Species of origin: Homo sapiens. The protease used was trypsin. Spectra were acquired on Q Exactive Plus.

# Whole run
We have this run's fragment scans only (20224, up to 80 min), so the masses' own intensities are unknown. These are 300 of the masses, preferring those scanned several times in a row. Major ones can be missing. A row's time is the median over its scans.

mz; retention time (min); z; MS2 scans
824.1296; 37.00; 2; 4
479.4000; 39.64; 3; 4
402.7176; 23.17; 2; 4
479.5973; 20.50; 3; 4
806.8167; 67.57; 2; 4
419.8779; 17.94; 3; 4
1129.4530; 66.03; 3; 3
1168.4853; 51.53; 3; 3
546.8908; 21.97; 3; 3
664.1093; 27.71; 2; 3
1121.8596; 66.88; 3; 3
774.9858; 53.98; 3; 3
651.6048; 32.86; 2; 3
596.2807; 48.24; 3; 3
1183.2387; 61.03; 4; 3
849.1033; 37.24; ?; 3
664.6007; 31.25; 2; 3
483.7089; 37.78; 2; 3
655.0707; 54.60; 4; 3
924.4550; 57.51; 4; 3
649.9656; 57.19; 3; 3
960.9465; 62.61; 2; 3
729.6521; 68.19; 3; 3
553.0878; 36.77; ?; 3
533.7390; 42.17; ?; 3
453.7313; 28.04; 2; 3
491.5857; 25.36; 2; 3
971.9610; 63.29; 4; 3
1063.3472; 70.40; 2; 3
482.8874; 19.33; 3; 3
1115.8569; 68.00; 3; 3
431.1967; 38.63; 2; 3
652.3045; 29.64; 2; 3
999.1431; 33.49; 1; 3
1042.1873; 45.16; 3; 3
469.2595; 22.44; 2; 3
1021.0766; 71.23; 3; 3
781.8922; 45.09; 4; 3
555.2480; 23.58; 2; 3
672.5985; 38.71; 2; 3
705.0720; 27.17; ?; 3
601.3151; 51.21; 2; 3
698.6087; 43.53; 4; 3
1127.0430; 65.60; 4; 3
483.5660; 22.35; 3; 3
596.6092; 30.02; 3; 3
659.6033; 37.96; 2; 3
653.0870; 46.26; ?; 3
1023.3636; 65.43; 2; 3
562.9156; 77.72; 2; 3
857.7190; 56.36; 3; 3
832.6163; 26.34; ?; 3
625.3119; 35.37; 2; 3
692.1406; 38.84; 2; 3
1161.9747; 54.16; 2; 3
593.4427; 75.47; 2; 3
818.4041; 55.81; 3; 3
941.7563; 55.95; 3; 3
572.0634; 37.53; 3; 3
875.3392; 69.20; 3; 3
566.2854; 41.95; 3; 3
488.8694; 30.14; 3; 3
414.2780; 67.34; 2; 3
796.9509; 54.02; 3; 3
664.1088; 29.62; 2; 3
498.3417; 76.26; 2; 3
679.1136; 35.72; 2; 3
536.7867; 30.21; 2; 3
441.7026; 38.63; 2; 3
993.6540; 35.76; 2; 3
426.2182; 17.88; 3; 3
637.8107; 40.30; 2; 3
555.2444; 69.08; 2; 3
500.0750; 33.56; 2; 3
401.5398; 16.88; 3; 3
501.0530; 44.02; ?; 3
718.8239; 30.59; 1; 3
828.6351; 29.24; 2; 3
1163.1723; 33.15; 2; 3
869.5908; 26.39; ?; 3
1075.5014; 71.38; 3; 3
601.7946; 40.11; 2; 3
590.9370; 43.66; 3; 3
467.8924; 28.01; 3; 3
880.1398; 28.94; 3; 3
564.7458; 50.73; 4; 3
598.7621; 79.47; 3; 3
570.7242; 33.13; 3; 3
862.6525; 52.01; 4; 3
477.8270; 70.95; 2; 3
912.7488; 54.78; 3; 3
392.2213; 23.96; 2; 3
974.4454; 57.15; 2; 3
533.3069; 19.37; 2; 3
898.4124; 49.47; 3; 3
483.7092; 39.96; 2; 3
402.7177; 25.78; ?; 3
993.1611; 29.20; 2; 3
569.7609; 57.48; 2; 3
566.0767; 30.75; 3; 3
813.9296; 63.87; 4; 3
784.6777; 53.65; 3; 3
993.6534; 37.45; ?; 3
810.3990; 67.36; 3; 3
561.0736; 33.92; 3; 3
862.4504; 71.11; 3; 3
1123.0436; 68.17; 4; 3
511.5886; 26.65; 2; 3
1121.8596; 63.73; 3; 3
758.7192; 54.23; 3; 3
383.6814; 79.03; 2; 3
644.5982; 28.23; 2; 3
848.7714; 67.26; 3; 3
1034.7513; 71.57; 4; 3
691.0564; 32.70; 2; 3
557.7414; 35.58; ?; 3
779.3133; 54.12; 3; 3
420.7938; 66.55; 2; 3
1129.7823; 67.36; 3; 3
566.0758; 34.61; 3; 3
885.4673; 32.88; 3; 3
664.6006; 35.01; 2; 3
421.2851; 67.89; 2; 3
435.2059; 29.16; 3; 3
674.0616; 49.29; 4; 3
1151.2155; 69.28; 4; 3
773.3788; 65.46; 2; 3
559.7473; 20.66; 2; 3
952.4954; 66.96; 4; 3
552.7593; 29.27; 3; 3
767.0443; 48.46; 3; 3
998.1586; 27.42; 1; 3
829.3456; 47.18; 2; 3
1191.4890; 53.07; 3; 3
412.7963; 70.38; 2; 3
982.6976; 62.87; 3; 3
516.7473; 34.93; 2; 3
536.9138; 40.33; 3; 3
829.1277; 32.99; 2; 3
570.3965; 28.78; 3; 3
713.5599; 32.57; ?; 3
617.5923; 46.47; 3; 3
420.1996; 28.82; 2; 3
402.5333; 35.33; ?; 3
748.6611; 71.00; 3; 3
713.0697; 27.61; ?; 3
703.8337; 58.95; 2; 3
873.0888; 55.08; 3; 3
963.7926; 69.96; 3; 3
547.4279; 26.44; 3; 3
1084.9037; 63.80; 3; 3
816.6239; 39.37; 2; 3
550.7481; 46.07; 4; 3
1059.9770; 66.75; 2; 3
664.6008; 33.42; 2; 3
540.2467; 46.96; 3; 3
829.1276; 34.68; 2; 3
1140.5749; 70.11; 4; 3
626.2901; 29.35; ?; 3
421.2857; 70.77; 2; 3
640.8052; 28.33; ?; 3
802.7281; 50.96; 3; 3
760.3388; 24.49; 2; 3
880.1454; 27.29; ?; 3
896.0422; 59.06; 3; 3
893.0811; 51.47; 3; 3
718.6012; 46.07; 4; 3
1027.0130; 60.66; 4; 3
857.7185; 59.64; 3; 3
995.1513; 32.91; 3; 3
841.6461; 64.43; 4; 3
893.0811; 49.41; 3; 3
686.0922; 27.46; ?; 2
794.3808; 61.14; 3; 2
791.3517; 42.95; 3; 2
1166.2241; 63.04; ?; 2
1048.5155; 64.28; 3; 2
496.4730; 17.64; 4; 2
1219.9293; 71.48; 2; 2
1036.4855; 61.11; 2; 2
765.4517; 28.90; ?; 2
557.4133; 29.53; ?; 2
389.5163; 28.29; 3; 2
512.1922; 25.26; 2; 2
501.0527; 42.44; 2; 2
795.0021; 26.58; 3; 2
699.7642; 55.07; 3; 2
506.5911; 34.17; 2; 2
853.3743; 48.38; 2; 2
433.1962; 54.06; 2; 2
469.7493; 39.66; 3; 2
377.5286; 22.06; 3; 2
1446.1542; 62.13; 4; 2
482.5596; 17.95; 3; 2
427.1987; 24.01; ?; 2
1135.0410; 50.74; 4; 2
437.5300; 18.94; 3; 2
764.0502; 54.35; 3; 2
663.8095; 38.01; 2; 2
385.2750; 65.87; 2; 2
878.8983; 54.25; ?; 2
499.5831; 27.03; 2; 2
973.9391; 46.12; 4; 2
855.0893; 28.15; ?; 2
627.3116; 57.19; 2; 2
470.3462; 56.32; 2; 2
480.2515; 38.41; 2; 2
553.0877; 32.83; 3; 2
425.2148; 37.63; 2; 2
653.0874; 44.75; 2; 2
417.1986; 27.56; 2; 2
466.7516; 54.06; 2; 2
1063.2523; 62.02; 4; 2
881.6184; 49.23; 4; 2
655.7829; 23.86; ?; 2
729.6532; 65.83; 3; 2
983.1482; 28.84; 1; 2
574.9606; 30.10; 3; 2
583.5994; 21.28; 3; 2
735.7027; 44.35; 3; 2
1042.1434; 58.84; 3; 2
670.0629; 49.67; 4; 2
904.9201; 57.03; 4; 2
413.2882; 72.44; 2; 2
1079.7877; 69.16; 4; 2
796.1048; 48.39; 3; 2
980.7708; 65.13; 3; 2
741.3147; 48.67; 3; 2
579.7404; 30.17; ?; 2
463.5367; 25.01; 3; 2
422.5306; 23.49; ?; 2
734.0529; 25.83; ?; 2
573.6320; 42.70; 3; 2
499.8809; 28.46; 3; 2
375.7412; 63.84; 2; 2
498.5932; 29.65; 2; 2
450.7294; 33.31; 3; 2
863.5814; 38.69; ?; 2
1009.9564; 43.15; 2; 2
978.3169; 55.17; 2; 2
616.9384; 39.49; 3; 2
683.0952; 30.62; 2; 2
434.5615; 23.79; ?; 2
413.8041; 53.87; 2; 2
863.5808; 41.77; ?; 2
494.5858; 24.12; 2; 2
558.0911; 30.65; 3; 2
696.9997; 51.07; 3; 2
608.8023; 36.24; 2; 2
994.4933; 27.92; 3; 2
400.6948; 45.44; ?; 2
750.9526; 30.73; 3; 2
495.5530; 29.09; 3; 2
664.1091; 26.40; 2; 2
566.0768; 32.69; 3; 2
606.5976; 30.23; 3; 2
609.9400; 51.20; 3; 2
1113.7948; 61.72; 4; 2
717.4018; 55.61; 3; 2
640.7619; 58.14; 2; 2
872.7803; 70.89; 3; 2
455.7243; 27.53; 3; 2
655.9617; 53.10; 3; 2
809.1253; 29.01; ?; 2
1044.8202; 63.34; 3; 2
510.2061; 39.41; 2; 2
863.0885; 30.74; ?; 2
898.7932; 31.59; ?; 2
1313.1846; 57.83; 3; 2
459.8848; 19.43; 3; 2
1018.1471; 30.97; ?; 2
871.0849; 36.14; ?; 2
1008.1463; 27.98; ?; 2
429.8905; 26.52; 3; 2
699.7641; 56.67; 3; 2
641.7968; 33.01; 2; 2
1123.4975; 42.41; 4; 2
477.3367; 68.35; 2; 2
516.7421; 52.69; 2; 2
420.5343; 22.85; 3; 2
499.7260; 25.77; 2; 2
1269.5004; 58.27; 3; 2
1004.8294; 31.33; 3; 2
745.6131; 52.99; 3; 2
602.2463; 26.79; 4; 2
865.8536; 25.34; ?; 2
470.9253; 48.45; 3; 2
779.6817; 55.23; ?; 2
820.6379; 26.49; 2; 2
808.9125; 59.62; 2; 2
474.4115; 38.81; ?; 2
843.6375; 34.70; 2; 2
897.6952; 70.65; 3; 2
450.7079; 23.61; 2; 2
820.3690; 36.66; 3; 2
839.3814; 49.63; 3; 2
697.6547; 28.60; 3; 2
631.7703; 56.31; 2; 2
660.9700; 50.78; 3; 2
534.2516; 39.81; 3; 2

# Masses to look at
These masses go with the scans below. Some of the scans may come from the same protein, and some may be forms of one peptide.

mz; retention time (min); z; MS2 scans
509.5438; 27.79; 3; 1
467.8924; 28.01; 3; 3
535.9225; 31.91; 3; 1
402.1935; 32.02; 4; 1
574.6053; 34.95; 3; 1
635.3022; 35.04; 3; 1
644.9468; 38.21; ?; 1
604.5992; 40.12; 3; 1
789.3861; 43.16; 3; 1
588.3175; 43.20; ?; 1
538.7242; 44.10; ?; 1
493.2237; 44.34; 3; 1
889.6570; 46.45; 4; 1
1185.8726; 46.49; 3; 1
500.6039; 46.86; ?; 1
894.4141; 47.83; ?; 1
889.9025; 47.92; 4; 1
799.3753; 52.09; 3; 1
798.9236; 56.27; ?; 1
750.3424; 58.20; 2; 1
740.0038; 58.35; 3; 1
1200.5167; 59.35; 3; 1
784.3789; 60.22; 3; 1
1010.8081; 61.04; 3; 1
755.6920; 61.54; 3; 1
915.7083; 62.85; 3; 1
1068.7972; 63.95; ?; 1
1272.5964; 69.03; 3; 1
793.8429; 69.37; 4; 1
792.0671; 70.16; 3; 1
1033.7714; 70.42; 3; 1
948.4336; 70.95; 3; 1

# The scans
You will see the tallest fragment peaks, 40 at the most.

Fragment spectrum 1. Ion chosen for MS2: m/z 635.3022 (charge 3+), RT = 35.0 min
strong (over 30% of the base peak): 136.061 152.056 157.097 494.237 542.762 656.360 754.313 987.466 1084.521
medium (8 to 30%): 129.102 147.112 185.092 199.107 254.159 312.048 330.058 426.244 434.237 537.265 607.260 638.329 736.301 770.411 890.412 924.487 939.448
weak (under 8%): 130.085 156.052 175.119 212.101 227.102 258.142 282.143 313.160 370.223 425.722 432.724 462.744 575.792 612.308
Peak assignments: 754.313 (b6), 656.360 (y6), 924.487 (y9), 736.301 (b6-H2O), 770.411 (y7), 607.260 (b5-H2O), 939.448 (b9-H3PO4), 147.112 (y1), 129.102 (y1-H2O), 426.244 (b4-H3PO4), 434.237 (y8(2+)), 258.142 (y2-NH3), 462.744 (y9(2+)), 130.085 (y1-NH3), 313.160 (b3-H3PO4), 575.792 (y11(2+)), 425.722 (y8-NH3(2+))
Sequences that fit:
1) RSS(+79.97)ITEPEGPNGPNIQK, tentative, 50%
2) RS(+79.97)SITEPEGPNGPNIQK, tentative, 45%
The site of the modification is ambiguous.
Source protein: Apoptosis-stimulating of p53 protein 2 (TP53BP2, Q13625)

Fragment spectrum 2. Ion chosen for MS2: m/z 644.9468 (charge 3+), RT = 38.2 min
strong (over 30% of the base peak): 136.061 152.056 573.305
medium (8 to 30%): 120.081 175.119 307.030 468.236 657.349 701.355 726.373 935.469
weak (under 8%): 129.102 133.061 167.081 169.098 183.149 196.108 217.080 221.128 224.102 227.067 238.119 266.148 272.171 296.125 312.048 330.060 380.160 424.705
Peak assignments: 573.305 (y5), 468.236 (y8(2+)), 935.469 (y8), 657.349 (y12(2+)), 701.355 (y6), 175.119 (y1), 272.171 (y2), 266.148 (internal-PAP)
Sequences that fit:
1) TS(+79.97)PSS(+79.97)PAPLPHQEATPR, tentative, 55%
2) TS(+79.97)PS(+79.97)SPAPLPHQEATPR, speculative, 15%
3) T(+79.97)SPSS(+79.97)PAPLPHQEATPR, speculative, 5%
4) TSPS(+79.97)S(+79.97)PAPLPHQEATPR, speculative, 5%
5) another sequence or form, speculative, 20%
The site of the modification is ambiguous.
Source protein: Anion exchange protein 2 (SLC4A2, P04920), if the peptide is right

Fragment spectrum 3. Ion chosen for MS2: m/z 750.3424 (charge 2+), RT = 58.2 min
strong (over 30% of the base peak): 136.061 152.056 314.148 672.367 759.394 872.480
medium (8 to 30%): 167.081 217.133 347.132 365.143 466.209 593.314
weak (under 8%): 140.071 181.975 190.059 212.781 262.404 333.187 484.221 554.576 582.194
Peak assignments: 759.394 (y7), 872.480 (y8), 672.367 (y6), 593.314 (y11-H3PO4(2+)), 333.187 (y3)
Sequences that fit:
1) ESS(+79.97)PFLSPLEASR, good, 85%
2) another sequence or form, speculative, 15%
Source protein: Solute carrier family 12 member 4 (SLC12A4, Q9UP95)

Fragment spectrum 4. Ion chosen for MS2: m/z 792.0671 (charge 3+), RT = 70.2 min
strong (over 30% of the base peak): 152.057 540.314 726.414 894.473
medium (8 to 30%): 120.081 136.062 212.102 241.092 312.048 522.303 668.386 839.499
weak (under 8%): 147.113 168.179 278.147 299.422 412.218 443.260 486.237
Peak assignments: 540.314 (y6), 894.473 (b9-H3PO4), 726.414 (y8), 839.499 (y9), 120.081 (imm(F)), 212.102 (internal-PN), 443.260 (y5), 486.237 (b5-H3PO4), 147.113 (y1)
Sequences that fit:
1) MTLGT(+79.97)PPTLPNFNALSVPPAGAK, tentative, 55%
2) MTLGTPPT(+79.97)LPNFNALSVPPAGAK, speculative, 15%
3) MT(+79.97)LGTPPTLPNFNALSVPPAGAK, speculative, 15%
The site of the modification is ambiguous.
Source protein: SCY1-like protein 2 (SCYL2, Q6P3W7)

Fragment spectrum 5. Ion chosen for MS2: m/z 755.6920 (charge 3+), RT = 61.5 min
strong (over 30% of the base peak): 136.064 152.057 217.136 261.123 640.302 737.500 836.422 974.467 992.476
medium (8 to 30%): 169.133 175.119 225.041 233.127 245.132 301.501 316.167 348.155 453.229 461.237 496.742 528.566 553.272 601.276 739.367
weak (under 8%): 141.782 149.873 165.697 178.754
Peak assignments: 640.302 (y5), 836.422 (y7), 992.476 (y9-H3PO4), 217.136 (a2), 245.132 (b2), 739.367 (y6), 453.229 (y8-H3PO4(2+)), 553.272 (y4), 348.155 (internal-SPY), 316.167 (b3), 496.742 (y9-H3PO4(2+)), 175.119 (y1), 461.237 (internal-LSPY)
Sequences that fit:
1) MLAQSALSPYLSS(+79.97)PVSSYQR, fair, 80%
2) MLAQSALSPYLS(+79.97)SPVSSYQR, speculative, 5%
The site of the modification is ambiguous.
Source protein: RNA-binding motif, single-stranded-interacting protein 2 (RBMS2, Q15434)

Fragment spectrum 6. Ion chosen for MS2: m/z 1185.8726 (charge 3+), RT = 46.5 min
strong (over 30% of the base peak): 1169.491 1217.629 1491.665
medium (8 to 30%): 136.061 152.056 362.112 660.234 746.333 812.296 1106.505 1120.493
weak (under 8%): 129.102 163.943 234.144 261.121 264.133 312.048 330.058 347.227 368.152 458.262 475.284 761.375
Peak assignments: 1217.629 (b11), 1491.665 (y15), 1106.505 (y11), 746.333 (y15(2+)), 660.234 (internal-PPS(+79.97)PSN), 362.112 (internal-PPS(+79.97)), 761.375 (y7), 234.144 (y2), 129.102 (y1-H2O), 475.284 (y4), 458.262 (y4-NH3), 347.227 (y3), 261.121 (internal-PY)
Sequences that fit:
1) KPYVSLAQQMAPPS(+79.97)PSNSTPNSSSGSNGNDQLSK, tentative, 45%
2) KPYVSLAQQMAPPSPS(+79.97)NSTPNSSSGSNGNDQLSK, speculative, 10%
3) another sequence or form, tentative, 45%
The site of the modification is ambiguous.
Source protein: RNA-binding motif, single-stranded-interacting protein 2 (RBMS2, Q15434), if the peptide is right

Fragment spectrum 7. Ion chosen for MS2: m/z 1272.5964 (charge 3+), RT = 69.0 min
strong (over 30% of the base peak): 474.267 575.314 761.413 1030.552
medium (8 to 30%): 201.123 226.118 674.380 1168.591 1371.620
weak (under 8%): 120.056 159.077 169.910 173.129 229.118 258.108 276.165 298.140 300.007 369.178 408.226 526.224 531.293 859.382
Peak assignments: 474.267 (y4), 575.314 (y5), 761.413 (y7), 1030.552 (y10), 226.118 (internal-PQ), 1371.620 (y13), 201.123 (a2), 674.380 (y6), 859.382 (b9), 369.178 (b4-H2O), 298.140 (b3-H2O), 229.118 (b2), 276.165 (y2), 258.108 (internal-QE), 159.077 (internal-SA)
Sequences that fit:
1) DISAQEGASPASLMAMGTTSPQLSLSSS(+79.97)PTASVTPTTR, tentative, 45%
2) DISAQEGASPASLMAMGTTSPQLSLS(+79.97)SSPTASVTPTTR, speculative, 5%
3) DISAQEGASPASLMAMGTTSPQLSLSS(+79.97)SPTASVTPTTR, speculative, 5%
4) another sequence or form, tentative, 45%
The site of the modification is ambiguous.
Source protein: Cytospin-A (SPECC1L, Q69YQ0), if the peptide is right

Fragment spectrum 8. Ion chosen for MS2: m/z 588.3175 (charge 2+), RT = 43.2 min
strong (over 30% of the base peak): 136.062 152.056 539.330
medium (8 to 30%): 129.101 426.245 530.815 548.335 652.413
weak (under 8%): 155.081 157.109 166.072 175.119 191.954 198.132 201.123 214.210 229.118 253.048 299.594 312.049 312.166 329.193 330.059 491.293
Peak assignments: 539.330 (p-H3PO4(2+)), 426.245 (b4-H3PO4), 652.413 (y6), 175.119 (y1), 329.193 (y3), 312.166 (y3-NH3), 201.123 (internal-SL), 157.109 (y1-H2O), 155.081 (internal-PG)
Sequences that fit:
1) RSLS(+79.97)PILPGR, fair, 80%
2) RS(+79.97)LSPILPGR, speculative, 10%
The site of the modification is ambiguous.
Source protein: Rho guanine nucleotide exchange factor 18 (ARHGEF18, Q6ZSZ5)

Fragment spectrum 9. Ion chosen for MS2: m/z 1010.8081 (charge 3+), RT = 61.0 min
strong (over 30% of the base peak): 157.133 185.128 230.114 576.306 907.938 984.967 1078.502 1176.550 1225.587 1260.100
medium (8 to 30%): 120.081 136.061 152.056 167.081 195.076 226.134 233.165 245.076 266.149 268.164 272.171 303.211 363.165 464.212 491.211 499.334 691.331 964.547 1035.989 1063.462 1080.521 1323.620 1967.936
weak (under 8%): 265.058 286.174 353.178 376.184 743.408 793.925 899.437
Peak assignments: 984.967 (y17(2+)), 185.128 (b2), 1260.100 (y23-H3PO4(2+)), 157.133 (a2), 230.114 (internal-TQ), 1176.550 (y10), 576.306 (y5), 120.081 (imm(F)), 1323.620 (y11), 1063.462 (y9), 303.211 (y2), 691.331 (y6), 1967.936 (b18), 245.076 (internal-ED), 268.164 (b3-H2O), 265.058 (internal-PS(+79.97)), 286.174 (b3)
Sequences that fit:
1) ALTQPS(+79.97)PVSTPSSVQFFLQEDDSADRK, tentative, 60%
2) ALTQPSPVST(+79.97)PSSVQFFLQEDDSADRK, speculative, 15%
3) ALTQPSPVS(+79.97)TPSSVQFFLQEDDSADRK, speculative, 10%
The site of the modification is ambiguous.
Source protein: Anion exchange protein 2 (SLC4A2, P04920)

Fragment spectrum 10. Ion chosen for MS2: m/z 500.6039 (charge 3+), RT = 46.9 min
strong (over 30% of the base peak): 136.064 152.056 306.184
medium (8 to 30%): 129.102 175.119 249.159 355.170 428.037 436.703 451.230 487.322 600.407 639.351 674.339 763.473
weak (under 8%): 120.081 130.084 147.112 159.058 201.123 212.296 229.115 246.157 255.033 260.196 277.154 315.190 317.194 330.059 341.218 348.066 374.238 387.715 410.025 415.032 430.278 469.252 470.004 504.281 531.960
Peak assignments: 487.322 (y4), 763.473 (y6), 129.102 (y1-H2O), 600.407 (y5), 639.351 (b6-H3PO4), 260.196 (y2), 469.252 (b4-H3PO4), 374.238 (y3), 147.112 (y1), 130.084 (y1-NH3)
Sequences that fit:
1) RKS(+79.97)DGIYIINLK, good, 95%
Source protein: Small ribosomal subunit protein uS2B (RPSA2, A0A8I5KQE6) (or a close relative)

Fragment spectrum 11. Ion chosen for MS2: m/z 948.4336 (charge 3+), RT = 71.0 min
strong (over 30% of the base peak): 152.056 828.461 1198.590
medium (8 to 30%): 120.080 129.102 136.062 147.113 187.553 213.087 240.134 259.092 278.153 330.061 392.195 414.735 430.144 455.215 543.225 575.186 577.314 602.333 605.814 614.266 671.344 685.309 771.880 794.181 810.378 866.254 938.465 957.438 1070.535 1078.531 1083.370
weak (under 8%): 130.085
Peak assignments: 1198.590 (b10), 1070.535 (b9), 602.333 (y5), 129.102 (y1-H2O), 810.378 (b7), 957.438 (b8), 455.215 (b4), 392.195 (y3), 213.087 (b2), 938.465 (b17-H3PO4(2+)), 147.113 (y1), 278.153 (y2), 120.080 (imm(F)), 130.085 (y1-NH3)
Sequences that fit:
1) (-17.03)-QTELFAHFIQPSAQKS(+79.97)PTS(+79.97)PLNMK, fair, 75%
2) (-17.03)-QTELFAHFIQPS(+79.97)AQKSPTS(+79.97)PLNMK, speculative, 10%
3) (-17.03)-QTELFAHFIQPSAQKSPT(+79.97)S(+79.97)PLNMK, speculative, 5%
The site of the modification is ambiguous.
Source protein: SWI/SNF-related matrix-associated actin-dependent regulator of chromatin subfamily A member 1 (SMARCA1, P28370)

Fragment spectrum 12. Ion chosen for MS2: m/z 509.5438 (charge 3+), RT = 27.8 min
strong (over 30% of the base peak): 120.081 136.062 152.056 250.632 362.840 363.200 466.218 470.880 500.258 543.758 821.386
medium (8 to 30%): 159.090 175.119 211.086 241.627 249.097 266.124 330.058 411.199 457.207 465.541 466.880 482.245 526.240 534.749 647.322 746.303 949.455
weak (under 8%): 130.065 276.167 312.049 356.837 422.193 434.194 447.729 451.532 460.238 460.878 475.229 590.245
Peak assignments: 363.200 (y3), 543.758 (y9(2+)), 250.632 (y4(2+)), 466.218 (y8-H2O(2+)), 500.258 (y4), 821.386 (y7), 362.840 (y9(3+)), 120.081 (imm(F)), 175.119 (y1), 411.199 (y7(2+)), 159.090 (imm(W)), 647.322 (y5), 266.124 (internal-HQ), 534.749 (y9-H2O(2+)), 949.455 (y8), 482.245 (y4-H2O), 241.627 (y4-H2O(2+)), 276.167 (y2), 475.229 (y8(2+))
Sequences that fit:
1) S(+79.97)SWHQSSFHSTR, tentative, 55%
2) SS(+79.97)WHQSSFHSTR, tentative, 45%
The site of the modification is ambiguous.
Source protein: Plakophilin-2 (PKP2, Q99959)

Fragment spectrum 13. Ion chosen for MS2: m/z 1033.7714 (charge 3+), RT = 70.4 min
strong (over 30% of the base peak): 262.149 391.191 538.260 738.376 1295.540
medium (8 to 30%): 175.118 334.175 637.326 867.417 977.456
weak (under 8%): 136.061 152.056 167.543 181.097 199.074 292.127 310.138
Peak assignments: 538.260 (y4), 262.149 (y2), 1295.540 (y11-H3PO4), 738.376 (y6), 391.191 (y3), 867.417 (y7), 977.456 (b9), 637.326 (y5), 334.175 (b3), 175.118 (y1)
Sequences that fit:
1) YGLLANTEDPTEMASLDS(+79.97)DEETVFESR, good, 90%
Source protein: Protein FAM174C (FAM174C, Q9BVV8)

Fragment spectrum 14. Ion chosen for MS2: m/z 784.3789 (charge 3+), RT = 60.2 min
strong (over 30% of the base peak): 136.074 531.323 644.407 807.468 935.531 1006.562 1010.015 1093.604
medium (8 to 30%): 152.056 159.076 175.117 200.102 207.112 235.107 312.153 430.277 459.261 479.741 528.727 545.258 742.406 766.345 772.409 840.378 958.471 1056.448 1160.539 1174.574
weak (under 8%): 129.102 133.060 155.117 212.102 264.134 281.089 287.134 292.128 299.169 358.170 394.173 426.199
Peak assignments: 807.468 (y7), 644.407 (y6), 531.323 (y5), 136.074 (imm(Y)), 935.531 (y8), 1010.015 (y20-H3PO4(2+)), 1093.604 (y10), 1006.562 (y9), 1056.448 (b10), 207.112 (a2), 958.471 (b10-H3PO4), 430.277 (y4), 175.117 (y1), 528.727 (b10(2+)), 235.107 (b2), 459.261 (y8-H2O(2+)), 545.258 (b11-H3PO4(2+)), 200.102 (internal-AQ), 772.409 (b8-H3PO4), 479.741 (b10-H3PO4(2+)), 159.076 (internal-AS), 1160.539 (b12-H3PO4), 292.128 (b3), 287.134 (internal-SAQ), 358.170 (internal-ASAQ), 264.134 (a3)
Sequences that fit:
1) YAGALRAS(+79.97)GEMASAQYITAALR, firm, 99%
Source protein: Ubiquitin carboxyl-terminal hydrolase 14 (USP14, P54578)

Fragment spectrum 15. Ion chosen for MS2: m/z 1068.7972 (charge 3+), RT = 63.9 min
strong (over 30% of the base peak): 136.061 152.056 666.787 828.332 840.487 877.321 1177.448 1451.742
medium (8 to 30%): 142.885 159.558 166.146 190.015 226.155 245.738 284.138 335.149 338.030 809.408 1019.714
Peak assignments: 1451.742 (b14), 828.332 (y16-H3PO4(2+)), 840.487 (b8), 877.321 (y16(2+)), 1177.448 (y11), 284.138 (internal-PW), 226.155 (b2)
Sequences that fit:
1) KPSLVSDLPWEGAAPQS(+79.97)PSFSGSEDSGS(+79.97)PK, speculative, 20%
2) KPSLVSDLPWEGAAPQSPS(+79.97)FSGSEDSGS(+79.97)PK, speculative, 10%
3) KPSLVSDLPWEGAAPQSPSFS(+79.97)GSEDSGS(+79.97)PK, speculative, 5%
4) another sequence or form, fair, 65%
The site of the modification is ambiguous.
Source protein: Beta-2-syntrophin (SNTB2, Q13425), if the peptide is right

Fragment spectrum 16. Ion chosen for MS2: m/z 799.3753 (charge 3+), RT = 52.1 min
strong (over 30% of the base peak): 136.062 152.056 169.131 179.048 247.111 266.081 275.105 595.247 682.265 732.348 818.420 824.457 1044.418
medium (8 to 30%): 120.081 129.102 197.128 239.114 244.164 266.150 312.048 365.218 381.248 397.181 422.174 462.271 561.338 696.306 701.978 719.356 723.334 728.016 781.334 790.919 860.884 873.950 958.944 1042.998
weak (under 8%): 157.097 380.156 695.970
Peak assignments: no assignments
Sequences that fit: unknown

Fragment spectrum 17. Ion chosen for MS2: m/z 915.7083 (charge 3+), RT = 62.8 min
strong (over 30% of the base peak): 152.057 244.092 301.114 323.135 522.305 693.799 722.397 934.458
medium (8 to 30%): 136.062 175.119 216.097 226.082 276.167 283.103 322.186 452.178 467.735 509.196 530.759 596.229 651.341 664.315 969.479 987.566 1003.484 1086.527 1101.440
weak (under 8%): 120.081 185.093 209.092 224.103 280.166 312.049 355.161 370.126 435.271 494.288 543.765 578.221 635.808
Peak assignments: 934.458 (y8), 522.305 (y4), 323.135 (b3-NH3), 244.092 (internal-NE), 722.397 (y6), 693.799 (y12(2+)), 301.114 (internal-NEG), 226.082 (internal-NE-H2O), 596.229 (b6-NH3), 1003.484 (y9-H3PO4), 322.186 (y2), 509.196 (b5-NH3), 452.178 (b4-NH3), 175.119 (y1), 1101.440 (y9), 467.735 (y8(2+)), 283.103 (internal-NEG-H2O), 216.097 (internal-SQ), 651.341 (y5), 435.271 (y3), 185.093 (internal-PS), 120.081 (imm(F)), 209.092 (b2-NH3)
Sequences that fit:
1) QPNEGSSSQEEEGPSTS(+79.97)PDAESLFR, good, 85%
2) another sequence or form, speculative, 15%
Source protein: Melanoma-associated antigen 4 (MAGEA4, P43358)

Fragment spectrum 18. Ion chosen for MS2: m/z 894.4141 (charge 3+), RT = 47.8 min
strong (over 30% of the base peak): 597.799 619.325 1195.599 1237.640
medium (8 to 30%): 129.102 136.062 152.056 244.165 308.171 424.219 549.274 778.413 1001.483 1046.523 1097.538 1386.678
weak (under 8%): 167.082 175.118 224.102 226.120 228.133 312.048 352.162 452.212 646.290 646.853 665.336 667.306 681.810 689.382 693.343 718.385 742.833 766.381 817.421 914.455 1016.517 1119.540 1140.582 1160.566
Peak assignments: 244.165 (y2), 129.102 (y1-H2O), 308.171 (y6-NH3(2+)), 1119.540 (y11), 689.382 (y7), 665.336 (y13-H2O(2+))
Sequences that fit:
1) KS(+79.97)FSKEELMSSDLEETAGSTSIPK, speculative, 15%
2) KSFSKEELMSS(+79.97)DLEETAGSTSIPK, speculative, 15%
3) KSFSKEELMS(+79.97)SDLEETAGSTSIPK, speculative, 10%
4) KSFS(+79.97)KEELMSSDLEETAGSTSIPK, speculative, 10%
5) another sequence or form, tentative, 50%
The site of the modification is ambiguous.
Source protein: Nucleolar protein 56 (NOP56, O00567), if the peptide is right

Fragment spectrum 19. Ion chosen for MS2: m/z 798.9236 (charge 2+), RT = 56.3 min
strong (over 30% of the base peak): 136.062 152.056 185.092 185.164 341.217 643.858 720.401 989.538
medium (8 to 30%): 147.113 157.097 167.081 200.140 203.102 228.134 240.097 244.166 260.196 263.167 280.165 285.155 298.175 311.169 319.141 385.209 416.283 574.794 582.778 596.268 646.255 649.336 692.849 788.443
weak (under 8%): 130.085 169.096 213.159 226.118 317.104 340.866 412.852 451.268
Peak assignments: 341.217 (y3), 643.858 (y13-H3PO4(2+)), 720.401 (y7), 989.538 (y10-H3PO4), 185.164 (a2), 185.092 (internal-PS), 280.165 (internal-LPS-H2O), 167.081 (internal-PS-H2O), 244.166 (y2), 147.113 (y1), 157.097 (internal-PS-CO), 692.849 (y13(2+)), 385.209 (internal-PSIS), 298.175 (internal-LPS), 226.118 (internal-PQ), 130.085 (y1-NH3), 213.159 (b2), 451.268 (y4-H2O)
Sequences that fit:
1) VLPSISLS(+79.97)PGPQPPK, tentative, 55%
2) VLPSIS(+79.97)LSPGPQPPK, speculative, 35%
The site of the modification is ambiguous.
Source protein: Cell cycle checkpoint control protein RAD9A (RAD9A, Q99638)

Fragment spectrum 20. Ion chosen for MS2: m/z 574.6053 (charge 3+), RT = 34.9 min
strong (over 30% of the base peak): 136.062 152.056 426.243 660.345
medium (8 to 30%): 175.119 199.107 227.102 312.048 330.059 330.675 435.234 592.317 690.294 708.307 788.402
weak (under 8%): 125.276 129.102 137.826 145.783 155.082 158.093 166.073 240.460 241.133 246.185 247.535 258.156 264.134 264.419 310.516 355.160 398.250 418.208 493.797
Peak assignments: 660.345 (y5), 426.243 (b4-H3PO4), 690.294 (b6-H2O), 435.234 (y3), 227.102 (internal-PE), 708.307 (b6), 788.402 (y6), 175.119 (y1), 330.675 (y5(2+)), 199.107 (internal-PE-CO), 418.208 (y3-NH3), 355.160 (internal-PEQ), 258.156 (b2), 158.093 (y1-NH3)
Sequences that fit:
1) RTS(+79.97)VPSPEQPQPYR, good, 95%
Source protein: DENN domain-containing protein 1A (DENND1A, Q8TEH3)

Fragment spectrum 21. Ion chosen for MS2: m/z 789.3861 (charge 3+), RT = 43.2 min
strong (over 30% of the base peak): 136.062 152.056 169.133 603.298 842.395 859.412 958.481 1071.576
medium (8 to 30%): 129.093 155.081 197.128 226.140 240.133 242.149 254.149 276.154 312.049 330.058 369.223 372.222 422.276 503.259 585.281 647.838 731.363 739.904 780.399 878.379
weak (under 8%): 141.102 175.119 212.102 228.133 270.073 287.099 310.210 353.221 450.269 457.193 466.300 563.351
Peak assignments: 603.298 (y5), 958.481 (y8), 1071.576 (y9), 842.395 (y7-NH3), 859.412 (y7), 254.149 (internal-PVG), 276.154 (y2), 731.363 (y6), 585.281 (y5-H2O), 310.210 (internal-PVI), 287.099 (b3), 563.351 (internal-PVGPVI), 270.073 (b3-NH3), 457.193 (internal-PTEE), 450.269 (internal-PVGPV), 353.221 (internal-VGPV)
Sequences that fit:
1) GNDQESSQPVGPVIVQQPTEEK, good, 90%
Source protein: P antigen family member 5 (PAGE5, Q96GU1)

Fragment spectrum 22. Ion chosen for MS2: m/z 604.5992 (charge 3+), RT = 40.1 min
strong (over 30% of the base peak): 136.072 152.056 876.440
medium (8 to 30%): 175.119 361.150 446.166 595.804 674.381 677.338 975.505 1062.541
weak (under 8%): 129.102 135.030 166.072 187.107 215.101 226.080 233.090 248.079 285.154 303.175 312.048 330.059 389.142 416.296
Peak assignments: 876.440 (y7), 1062.541 (y9), 175.119 (y1), 674.381 (y5), 595.804 (y11(2+)), 975.505 (y8), 361.150 (b4-H3PO4), 677.338 (y12(2+)), 416.296 (y3), 233.090 (b2-H3PO4)
Sequences that fit:
1) YS(+79.97)GAYGASVSDEELKR, firm, 99%
Source protein: MICOS complex subunit MIC19 (CHCHD3, Q9NX63)

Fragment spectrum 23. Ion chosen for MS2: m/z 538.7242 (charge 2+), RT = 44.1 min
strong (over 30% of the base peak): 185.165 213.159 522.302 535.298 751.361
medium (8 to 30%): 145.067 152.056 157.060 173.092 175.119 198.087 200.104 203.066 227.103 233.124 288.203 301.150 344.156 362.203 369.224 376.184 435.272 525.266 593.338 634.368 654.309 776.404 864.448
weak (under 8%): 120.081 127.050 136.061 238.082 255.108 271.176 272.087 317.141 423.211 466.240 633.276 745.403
Peak assignments: 522.302 (y4), 593.338 (y5), 435.272 (y3), 175.119 (y1), 776.404 (y7-H3PO4), 288.203 (y2), 203.066 (b2), 272.087 (b3-H3PO4), 271.176 (y2-NH3), 120.081 (imm(F))
Sequences that fit:
1) SDS(+79.97)NASFLR, firm, 98%
Source protein: Ankyrin-2 (ANK2, Q01484)

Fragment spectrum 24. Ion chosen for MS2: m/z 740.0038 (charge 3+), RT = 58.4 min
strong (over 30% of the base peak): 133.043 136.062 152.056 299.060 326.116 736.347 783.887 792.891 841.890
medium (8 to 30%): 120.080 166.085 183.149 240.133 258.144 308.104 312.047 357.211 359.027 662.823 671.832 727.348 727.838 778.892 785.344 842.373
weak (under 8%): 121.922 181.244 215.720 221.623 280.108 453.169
Peak assignments: 736.347 (b15-H3PO4(2+)), 792.891 (b16-H3PO4(2+)), 326.116 (y2), 841.890 (b16(2+)), 133.043 (imm(C(cam))), 120.080 (imm(F)), 785.344 (b15(2+)), 671.832 (y12(2+)), 662.823 (y12-H2O(2+)), 166.085 (y1)
Sequences that fit:
1) GTS(+79.97)RPPEAVAAGHEELPLC(+57.02)F, tentative, 55%
2) GT(+79.97)SRPPEAVAAGHEELPLC(+57.02)F, speculative, 30%
3) another sequence or form, speculative, 15%
The site of the modification is ambiguous.
Source protein: Probable ATP-dependent RNA helicase DDX43 (DDX43, Q9NXZ2)

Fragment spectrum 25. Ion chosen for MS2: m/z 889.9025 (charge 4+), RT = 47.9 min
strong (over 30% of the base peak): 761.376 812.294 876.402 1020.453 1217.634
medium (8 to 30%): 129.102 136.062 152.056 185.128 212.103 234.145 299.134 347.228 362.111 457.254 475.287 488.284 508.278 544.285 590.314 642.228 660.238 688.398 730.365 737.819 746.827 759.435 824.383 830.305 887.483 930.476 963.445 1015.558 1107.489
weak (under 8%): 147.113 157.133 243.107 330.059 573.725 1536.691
Peak assignments: 1217.634 (b11), 876.402 (y8), 761.376 (y7), 1020.453 (y10), 963.445 (y9), 1107.489 (y11), 234.145 (y2), 212.103 (internal-PN), 737.819 (y15-H2O(2+)), 129.102 (y1-H2O), 759.435 (b7), 660.238 (internal-PPS(+79.97)PSN), 508.278 (b9(2+)), 746.827 (y15(2+)), 1015.558 (b9), 299.134 (internal-PSN), 347.228 (y3), 688.398 (b6), 475.287 (y4), 362.111 (internal-PPS(+79.97)), 590.314 (y5), 488.284 (b4), 185.128 (internal-LA), 147.113 (y1), 157.133 (internal-LA-CO)
Sequences that fit:
1) KPYVSLAQQMAPPS(+79.97)PSNSTPNSSSGSN(+0.98)GNDQLSK, good, 90%
Source protein: RNA-binding motif, single-stranded-interacting protein 2 (RBMS2, Q15434)

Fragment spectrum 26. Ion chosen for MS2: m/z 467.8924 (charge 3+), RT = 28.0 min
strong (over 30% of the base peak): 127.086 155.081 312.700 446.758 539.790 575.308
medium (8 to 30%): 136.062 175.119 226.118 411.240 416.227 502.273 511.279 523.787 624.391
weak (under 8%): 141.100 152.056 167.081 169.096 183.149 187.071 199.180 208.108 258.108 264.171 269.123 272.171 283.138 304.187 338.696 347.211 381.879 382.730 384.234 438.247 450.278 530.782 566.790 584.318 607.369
Peak assignments: 539.790 (y11-H3PO4(2+)), 575.308 (y12-H3PO4(2+)), 446.758 (y9-H3PO4(2+)), 312.700 (y5(2+)), 155.081 (b2), 127.086 (a2), 411.240 (y8-H3PO4(2+)), 511.279 (y10-H3PO4(2+)), 624.391 (y5), 175.119 (y1), 226.118 (b3), 347.211 (y6-H3PO4(2+)), 169.096 (internal-PA), 607.369 (y5-NH3), 141.100 (internal-PA-CO), 382.730 (y7-H3PO4(2+)), 187.071 (internal-GE), 283.138 (b4), 258.108 (internal-AGE), 264.171 (y4(2+)), 450.278 (internal-PPVR), 304.187 (y5-NH3(2+)), 208.108 (b3-H2O)
Sequences that fit:
1) GPAGEAGAS(+79.97)PPVRR, firm, 99%
Source protein: Beta-2-syntrophin (SNTB2, Q13425)

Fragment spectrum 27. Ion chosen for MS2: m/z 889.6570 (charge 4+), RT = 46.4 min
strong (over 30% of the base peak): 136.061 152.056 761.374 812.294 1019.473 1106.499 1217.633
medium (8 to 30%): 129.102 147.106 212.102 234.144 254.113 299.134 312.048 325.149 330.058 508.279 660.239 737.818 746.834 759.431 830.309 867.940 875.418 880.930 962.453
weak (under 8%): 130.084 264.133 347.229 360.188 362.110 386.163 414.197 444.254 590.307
Peak assignments: 1217.633 (b11), 761.374 (y7), 1019.473 (y10), 1106.499 (y11), 962.453 (y9), 234.144 (y2), 660.239 (internal-PPS(+79.97)PSN), 875.418 (y8), 212.102 (internal-PN), 737.818 (y15-NH3(2+)), 299.134 (internal-PSN), 129.102 (y1-H2O), 759.431 (b7), 508.279 (b9(2+)), 347.229 (y3), 590.307 (y5), 362.110 (internal-PPS(+79.97)), 444.254 (b8(2+)), 386.163 (internal-PSNS), 130.084 (y1-NH3), 360.188 (internal-PYV)
Sequences that fit:
1) KPYVSLAQQMAPPS(+79.97)PSNSTPNSSSGSNGNDQLSK, tentative, 40%
2) KPYVSLAQQMAPPSPSNST(+79.97)PNSSSGSNGNDQLSK, speculative, 25%
3) KPYVSLAQQMAPPSPSNS(+79.97)TPNSSSGSNGNDQLSK, speculative, 10%
4) KPYVSLAQQMAPPSPS(+79.97)NSTPNSSSGSNGNDQLSK, speculative, 10%
5) another sequence or form, speculative, 15%
The site of the modification is ambiguous.
Source protein: RNA-binding motif, single-stranded-interacting protein 2 (RBMS2, Q15434), if the peptide is right

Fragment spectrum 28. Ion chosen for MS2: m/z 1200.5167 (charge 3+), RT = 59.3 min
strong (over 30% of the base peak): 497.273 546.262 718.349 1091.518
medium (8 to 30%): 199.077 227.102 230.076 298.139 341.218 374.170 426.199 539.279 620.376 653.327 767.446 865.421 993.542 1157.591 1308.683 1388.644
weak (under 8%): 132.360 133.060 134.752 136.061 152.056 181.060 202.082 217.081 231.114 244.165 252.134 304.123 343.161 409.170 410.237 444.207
Peak assignments: 1388.644 (y12), 653.327 (y5), 217.081 (b2)
Sequences that fit:
1) TDEDAVLMDGMTESDTASVNEN(+0.98)GLVT(+79.97)VADYISR, speculative, 30%
2) another sequence or form, fair, 70%
Source protein: RNA-binding protein FXR1 (FXR1, P51114), if the peptide is right

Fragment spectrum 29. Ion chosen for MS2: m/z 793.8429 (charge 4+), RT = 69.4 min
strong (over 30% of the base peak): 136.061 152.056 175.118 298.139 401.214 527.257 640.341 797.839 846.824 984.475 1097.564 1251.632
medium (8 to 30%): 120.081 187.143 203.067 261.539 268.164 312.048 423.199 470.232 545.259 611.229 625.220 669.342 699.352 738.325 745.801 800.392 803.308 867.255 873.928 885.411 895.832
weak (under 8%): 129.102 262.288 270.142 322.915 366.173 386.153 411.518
Peak assignments: 846.824 (y15-H3PO4(2+)), 984.475 (b9), 401.214 (y3), 640.341 (y6-H3PO4), 175.118 (y1), 527.257 (y5-H3PO4), 298.139 (b3-H2O), 1251.632 (b12-H2O), 1097.564 (b10), 120.081 (imm(F)), 738.325 (y6), 885.411 (b8), 895.832 (y15(2+)), 745.801 (y13-H3PO4(2+)), 203.067 (b2), 803.308 (y14-H3PO4(2+)), 470.232 (y4-H3PO4), 423.199 (internal-LDGH)
Sequences that fit:
1) DSLLDGHFVLATLSDTDSHS(+79.97)QDLGS(+79.97)PER, tentative, 45%
2) DSLLDGHFVLATLSDTDS(+79.97)HSQDLGS(+79.97)PER, speculative, 30%
3) DSLLDGHFVLATLSDT(+79.97)DSHSQDLGS(+79.97)PER, speculative, 15%
The site of the modification is ambiguous.
Source protein: Cell cycle checkpoint control protein RAD9A (RAD9A, Q99638)

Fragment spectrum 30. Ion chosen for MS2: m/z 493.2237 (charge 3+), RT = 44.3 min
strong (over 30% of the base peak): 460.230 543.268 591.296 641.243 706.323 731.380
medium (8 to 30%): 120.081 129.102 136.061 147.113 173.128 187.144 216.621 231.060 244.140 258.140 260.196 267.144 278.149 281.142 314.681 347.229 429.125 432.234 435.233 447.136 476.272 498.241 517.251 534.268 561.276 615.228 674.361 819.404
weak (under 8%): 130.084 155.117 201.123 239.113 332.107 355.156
Peak assignments: 706.323 (y6), 641.243 (b5-H2O), 460.230 (b4-H3PO4), 591.296 (y5), 819.404 (y7), 476.272 (y4), 561.276 (b5-H3PO4), 120.081 (imm(F)), 347.229 (y3), 129.102 (y1-H2O), 147.113 (y1), 231.060 (internal-DD), 447.136 (internal-DDES), 244.140 (b2), 674.361 (b6-H3PO4), 281.142 (b5-H3PO4(2+)), 260.196 (y2), 534.268 (y9(2+)), 173.128 (internal-SL-CO), 332.107 (internal-DES), 201.123 (internal-SL), 130.084 (y1-NH3)
Sequences that fit:
1) SRS(+79.97)FTLDDESLK, good, 90%
2) S(+79.97)RSFTLDDESLK, speculative, 5%
The site of the modification is ambiguous.
Source protein: Proline and serine-rich protein 2 (PROSER2, Q86WR7)

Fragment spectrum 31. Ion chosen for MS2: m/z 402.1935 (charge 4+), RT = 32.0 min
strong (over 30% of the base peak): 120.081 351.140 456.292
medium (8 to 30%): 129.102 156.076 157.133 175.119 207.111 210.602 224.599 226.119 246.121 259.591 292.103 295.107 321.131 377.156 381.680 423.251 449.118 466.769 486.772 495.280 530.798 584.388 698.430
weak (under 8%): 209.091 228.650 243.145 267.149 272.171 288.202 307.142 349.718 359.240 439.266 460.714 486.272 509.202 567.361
Peak assignments: 456.292 (y4), 120.081 (imm(F)), 351.140 (b4-H3PO4), 698.430 (y6), 495.280 (y9(2+)), 584.388 (y5), 175.119 (y1), 226.119 (internal-GPA), 423.251 (y7(2+)), 449.118 (b4), 224.599 (b5-H3PO4(2+)), 466.769 (y8(2+)), 530.798 (y10(2+)), 486.272 (y9-H2O(2+)), 439.266 (y4-NH3), 359.240 (y3), 243.145 (internal-NK), 567.361 (y5-NH3), 349.718 (y6(2+)), 288.202 (y2), 228.650 (y4(2+))
Sequences that fit:
1) S(+79.97)HSGPAGSFNKPAIR, tentative, 55%
2) SHS(+79.97)GPAGSFNKPAIR, tentative, 40%
The site of the modification is ambiguous.
Source protein: ERBB receptor feedback inhibitor 1 (ERRFI1, Q9UJM3)

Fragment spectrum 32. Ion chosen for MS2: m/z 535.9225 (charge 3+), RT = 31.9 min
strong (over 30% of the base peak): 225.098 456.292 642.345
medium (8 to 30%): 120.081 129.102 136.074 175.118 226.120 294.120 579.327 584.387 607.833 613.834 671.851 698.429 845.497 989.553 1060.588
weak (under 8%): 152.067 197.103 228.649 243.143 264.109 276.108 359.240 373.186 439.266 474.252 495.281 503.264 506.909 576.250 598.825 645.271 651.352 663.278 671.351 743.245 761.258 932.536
Peak assignments: 456.292 (y4), 225.098 (b2), 642.345 (y13-H3PO4(2+)), 120.081 (imm(F)), 698.429 (y6), 175.118 (y1), 584.387 (y5), 607.833 (y12(2+)), 226.120 (internal-GPA), 294.120 (b3-H3PO4), 1060.588 (y10), 989.553 (y9), 845.497 (y7), 579.327 (y11(2+)), 495.281 (y9(2+)), 743.245 (b8-H2O), 228.649 (y4(2+)), 663.278 (b8-H3PO4), 598.825 (y12-H2O(2+)), 197.103 (a2), 503.264 (p-H3PO4(3+)), 932.536 (y8), 506.909 (y14(3+)), 359.240 (y3), 439.266 (y4-NH3), 761.258 (b8), 576.250 (b7-H3PO4), 243.143 (internal-NK)
Sequences that fit:
1) SHS(+79.97)GPAGSFNKPAIR, good, 95%
Source protein: ERBB receptor feedback inhibitor 1 (ERRFI1, Q9UJM3)

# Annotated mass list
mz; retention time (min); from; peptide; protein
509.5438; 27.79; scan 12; S(+79.97)SWHQSSFHSTR (site uncertain); PKP2
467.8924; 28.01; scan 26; GPAGEAGAS(+79.97)PPVRR; SNTB2
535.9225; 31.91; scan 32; SHS(+79.97)GPAGSFNKPAIR; ERRFI1
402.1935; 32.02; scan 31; S(+79.97)HSGPAGSFNKPAIR (site uncertain); ERRFI1
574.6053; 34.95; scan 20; RTS(+79.97)VPSPEQPQPYR; DENND1A
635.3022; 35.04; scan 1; RSS(+79.97)ITEPEGPNGPNIQK (site uncertain); TP53BP2
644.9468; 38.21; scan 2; TS(+79.97)PSS(+79.97)PAPLPHQEATPR (uncertain); SLC4A2, if the peptide is right
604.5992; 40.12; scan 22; YS(+79.97)GAYGASVSDEELKR; CHCHD3
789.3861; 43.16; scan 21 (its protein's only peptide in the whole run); GNDQESSQPVGPVIVQQPTEEK; PAGE5 (rests on one peptide)
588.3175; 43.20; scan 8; RSLS(+79.97)PILPGR (site uncertain); ARHGEF18
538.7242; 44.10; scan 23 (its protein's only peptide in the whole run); SDS(+79.97)NASFLR; ANK2 (rests on one peptide)
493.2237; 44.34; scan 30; SRS(+79.97)FTLDDESLK (site uncertain); PROSER2
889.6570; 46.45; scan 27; KPYVSLAQQMAPPS(+79.97)PSNSTPNSSSGSNGNDQLSK (only a guess); RBMS2, if the peptide is right
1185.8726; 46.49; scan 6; KPYVSLAQQMAPPS(+79.97)PSNSTPNSSSGSNGNDQLSK (only a guess); RBMS2, if the peptide is right
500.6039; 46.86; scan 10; RKS(+79.97)DGIYIINLK; RPSA2 (or a close relative)
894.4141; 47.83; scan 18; KS(+79.97)FSKEELMSSDLEETAGSTSIPK (only a guess); NOP56, if the peptide is right
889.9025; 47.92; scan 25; KPYVSLAQQMAPPS(+79.97)PSNSTPNSSSGSN(+0.98)GNDQLSK; RBMS2
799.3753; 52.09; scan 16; unknown; -
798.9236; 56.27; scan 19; VLPSISLS(+79.97)PGPQPPK (site uncertain); RAD9A
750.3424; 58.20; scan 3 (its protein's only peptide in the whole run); ESS(+79.97)PFLSPLEASR; SLC12A4 (rests on one peptide)
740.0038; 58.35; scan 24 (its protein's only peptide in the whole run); GTS(+79.97)RPPEAVAAGHEELPLC(+57.02)F (site uncertain); DDX43 (rests on one peptide)
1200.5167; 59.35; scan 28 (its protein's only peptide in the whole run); TDEDAVLMDGMTESDTASVNEN(+0.98)GLVT(+79.97)VADYISR (only a guess); FXR1, if the peptide is right (rests on one peptide)
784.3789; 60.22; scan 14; YAGALRAS(+79.97)GEMASAQYITAALR; USP14
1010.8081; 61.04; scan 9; ALTQPS(+79.97)PVSTPSSVQFFLQEDDSADRK (site uncertain); SLC4A2
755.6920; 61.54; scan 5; MLAQSALSPYLSS(+79.97)PVSSYQR (site uncertain); RBMS2
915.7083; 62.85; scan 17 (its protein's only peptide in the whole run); QPNEGSSSQEEEGPSTS(+79.97)PDAESLFR; MAGEA4 (rests on one peptide)
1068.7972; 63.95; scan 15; KPSLVSDLPWEGAAPQS(+79.97)PSFSGSEDSGS(+79.97)PK (only a guess); SNTB2, if the peptide is right
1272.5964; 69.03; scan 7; DISAQEGASPASLMAMGTTSPQLSLSSS(+79.97)PTASVTPTTR (only a guess); SPECC1L, if the peptide is right
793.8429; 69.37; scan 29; DSLLDGHFVLATLSDTDSHS(+79.97)QDLGS(+79.97)PER (site uncertain); RAD9A
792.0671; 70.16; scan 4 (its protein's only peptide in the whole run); MTLGT(+79.97)PPTLPNFNALSVPPAGAK (site uncertain); SCYL2 (rests on one peptide)
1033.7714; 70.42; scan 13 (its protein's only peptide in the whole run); YGLLANTEDPTEMASLDS(+79.97)DEETVFESR; FAM174C (rests on one peptide)
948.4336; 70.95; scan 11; (-17.03)-QTELFAHFIQPSAQKS(+79.97)PTS(+79.97)PLNMK (site uncertain); SMARCA1

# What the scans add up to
- Scans 5 and 25: 2 peptides of RNA-binding motif, single-stranded-interacting protein 2 (RBMS2, Q15434). These scans cover residues 22-55 and 273-292 of its 407 residues. Scans 6 and 27 may belong here too.
- Scans 19 and 29: 2 peptides of Cell cycle checkpoint control protein RAD9A (RAD9A, Q99638). These scans cover residues 253-280 and 321-335 of its 391 residues.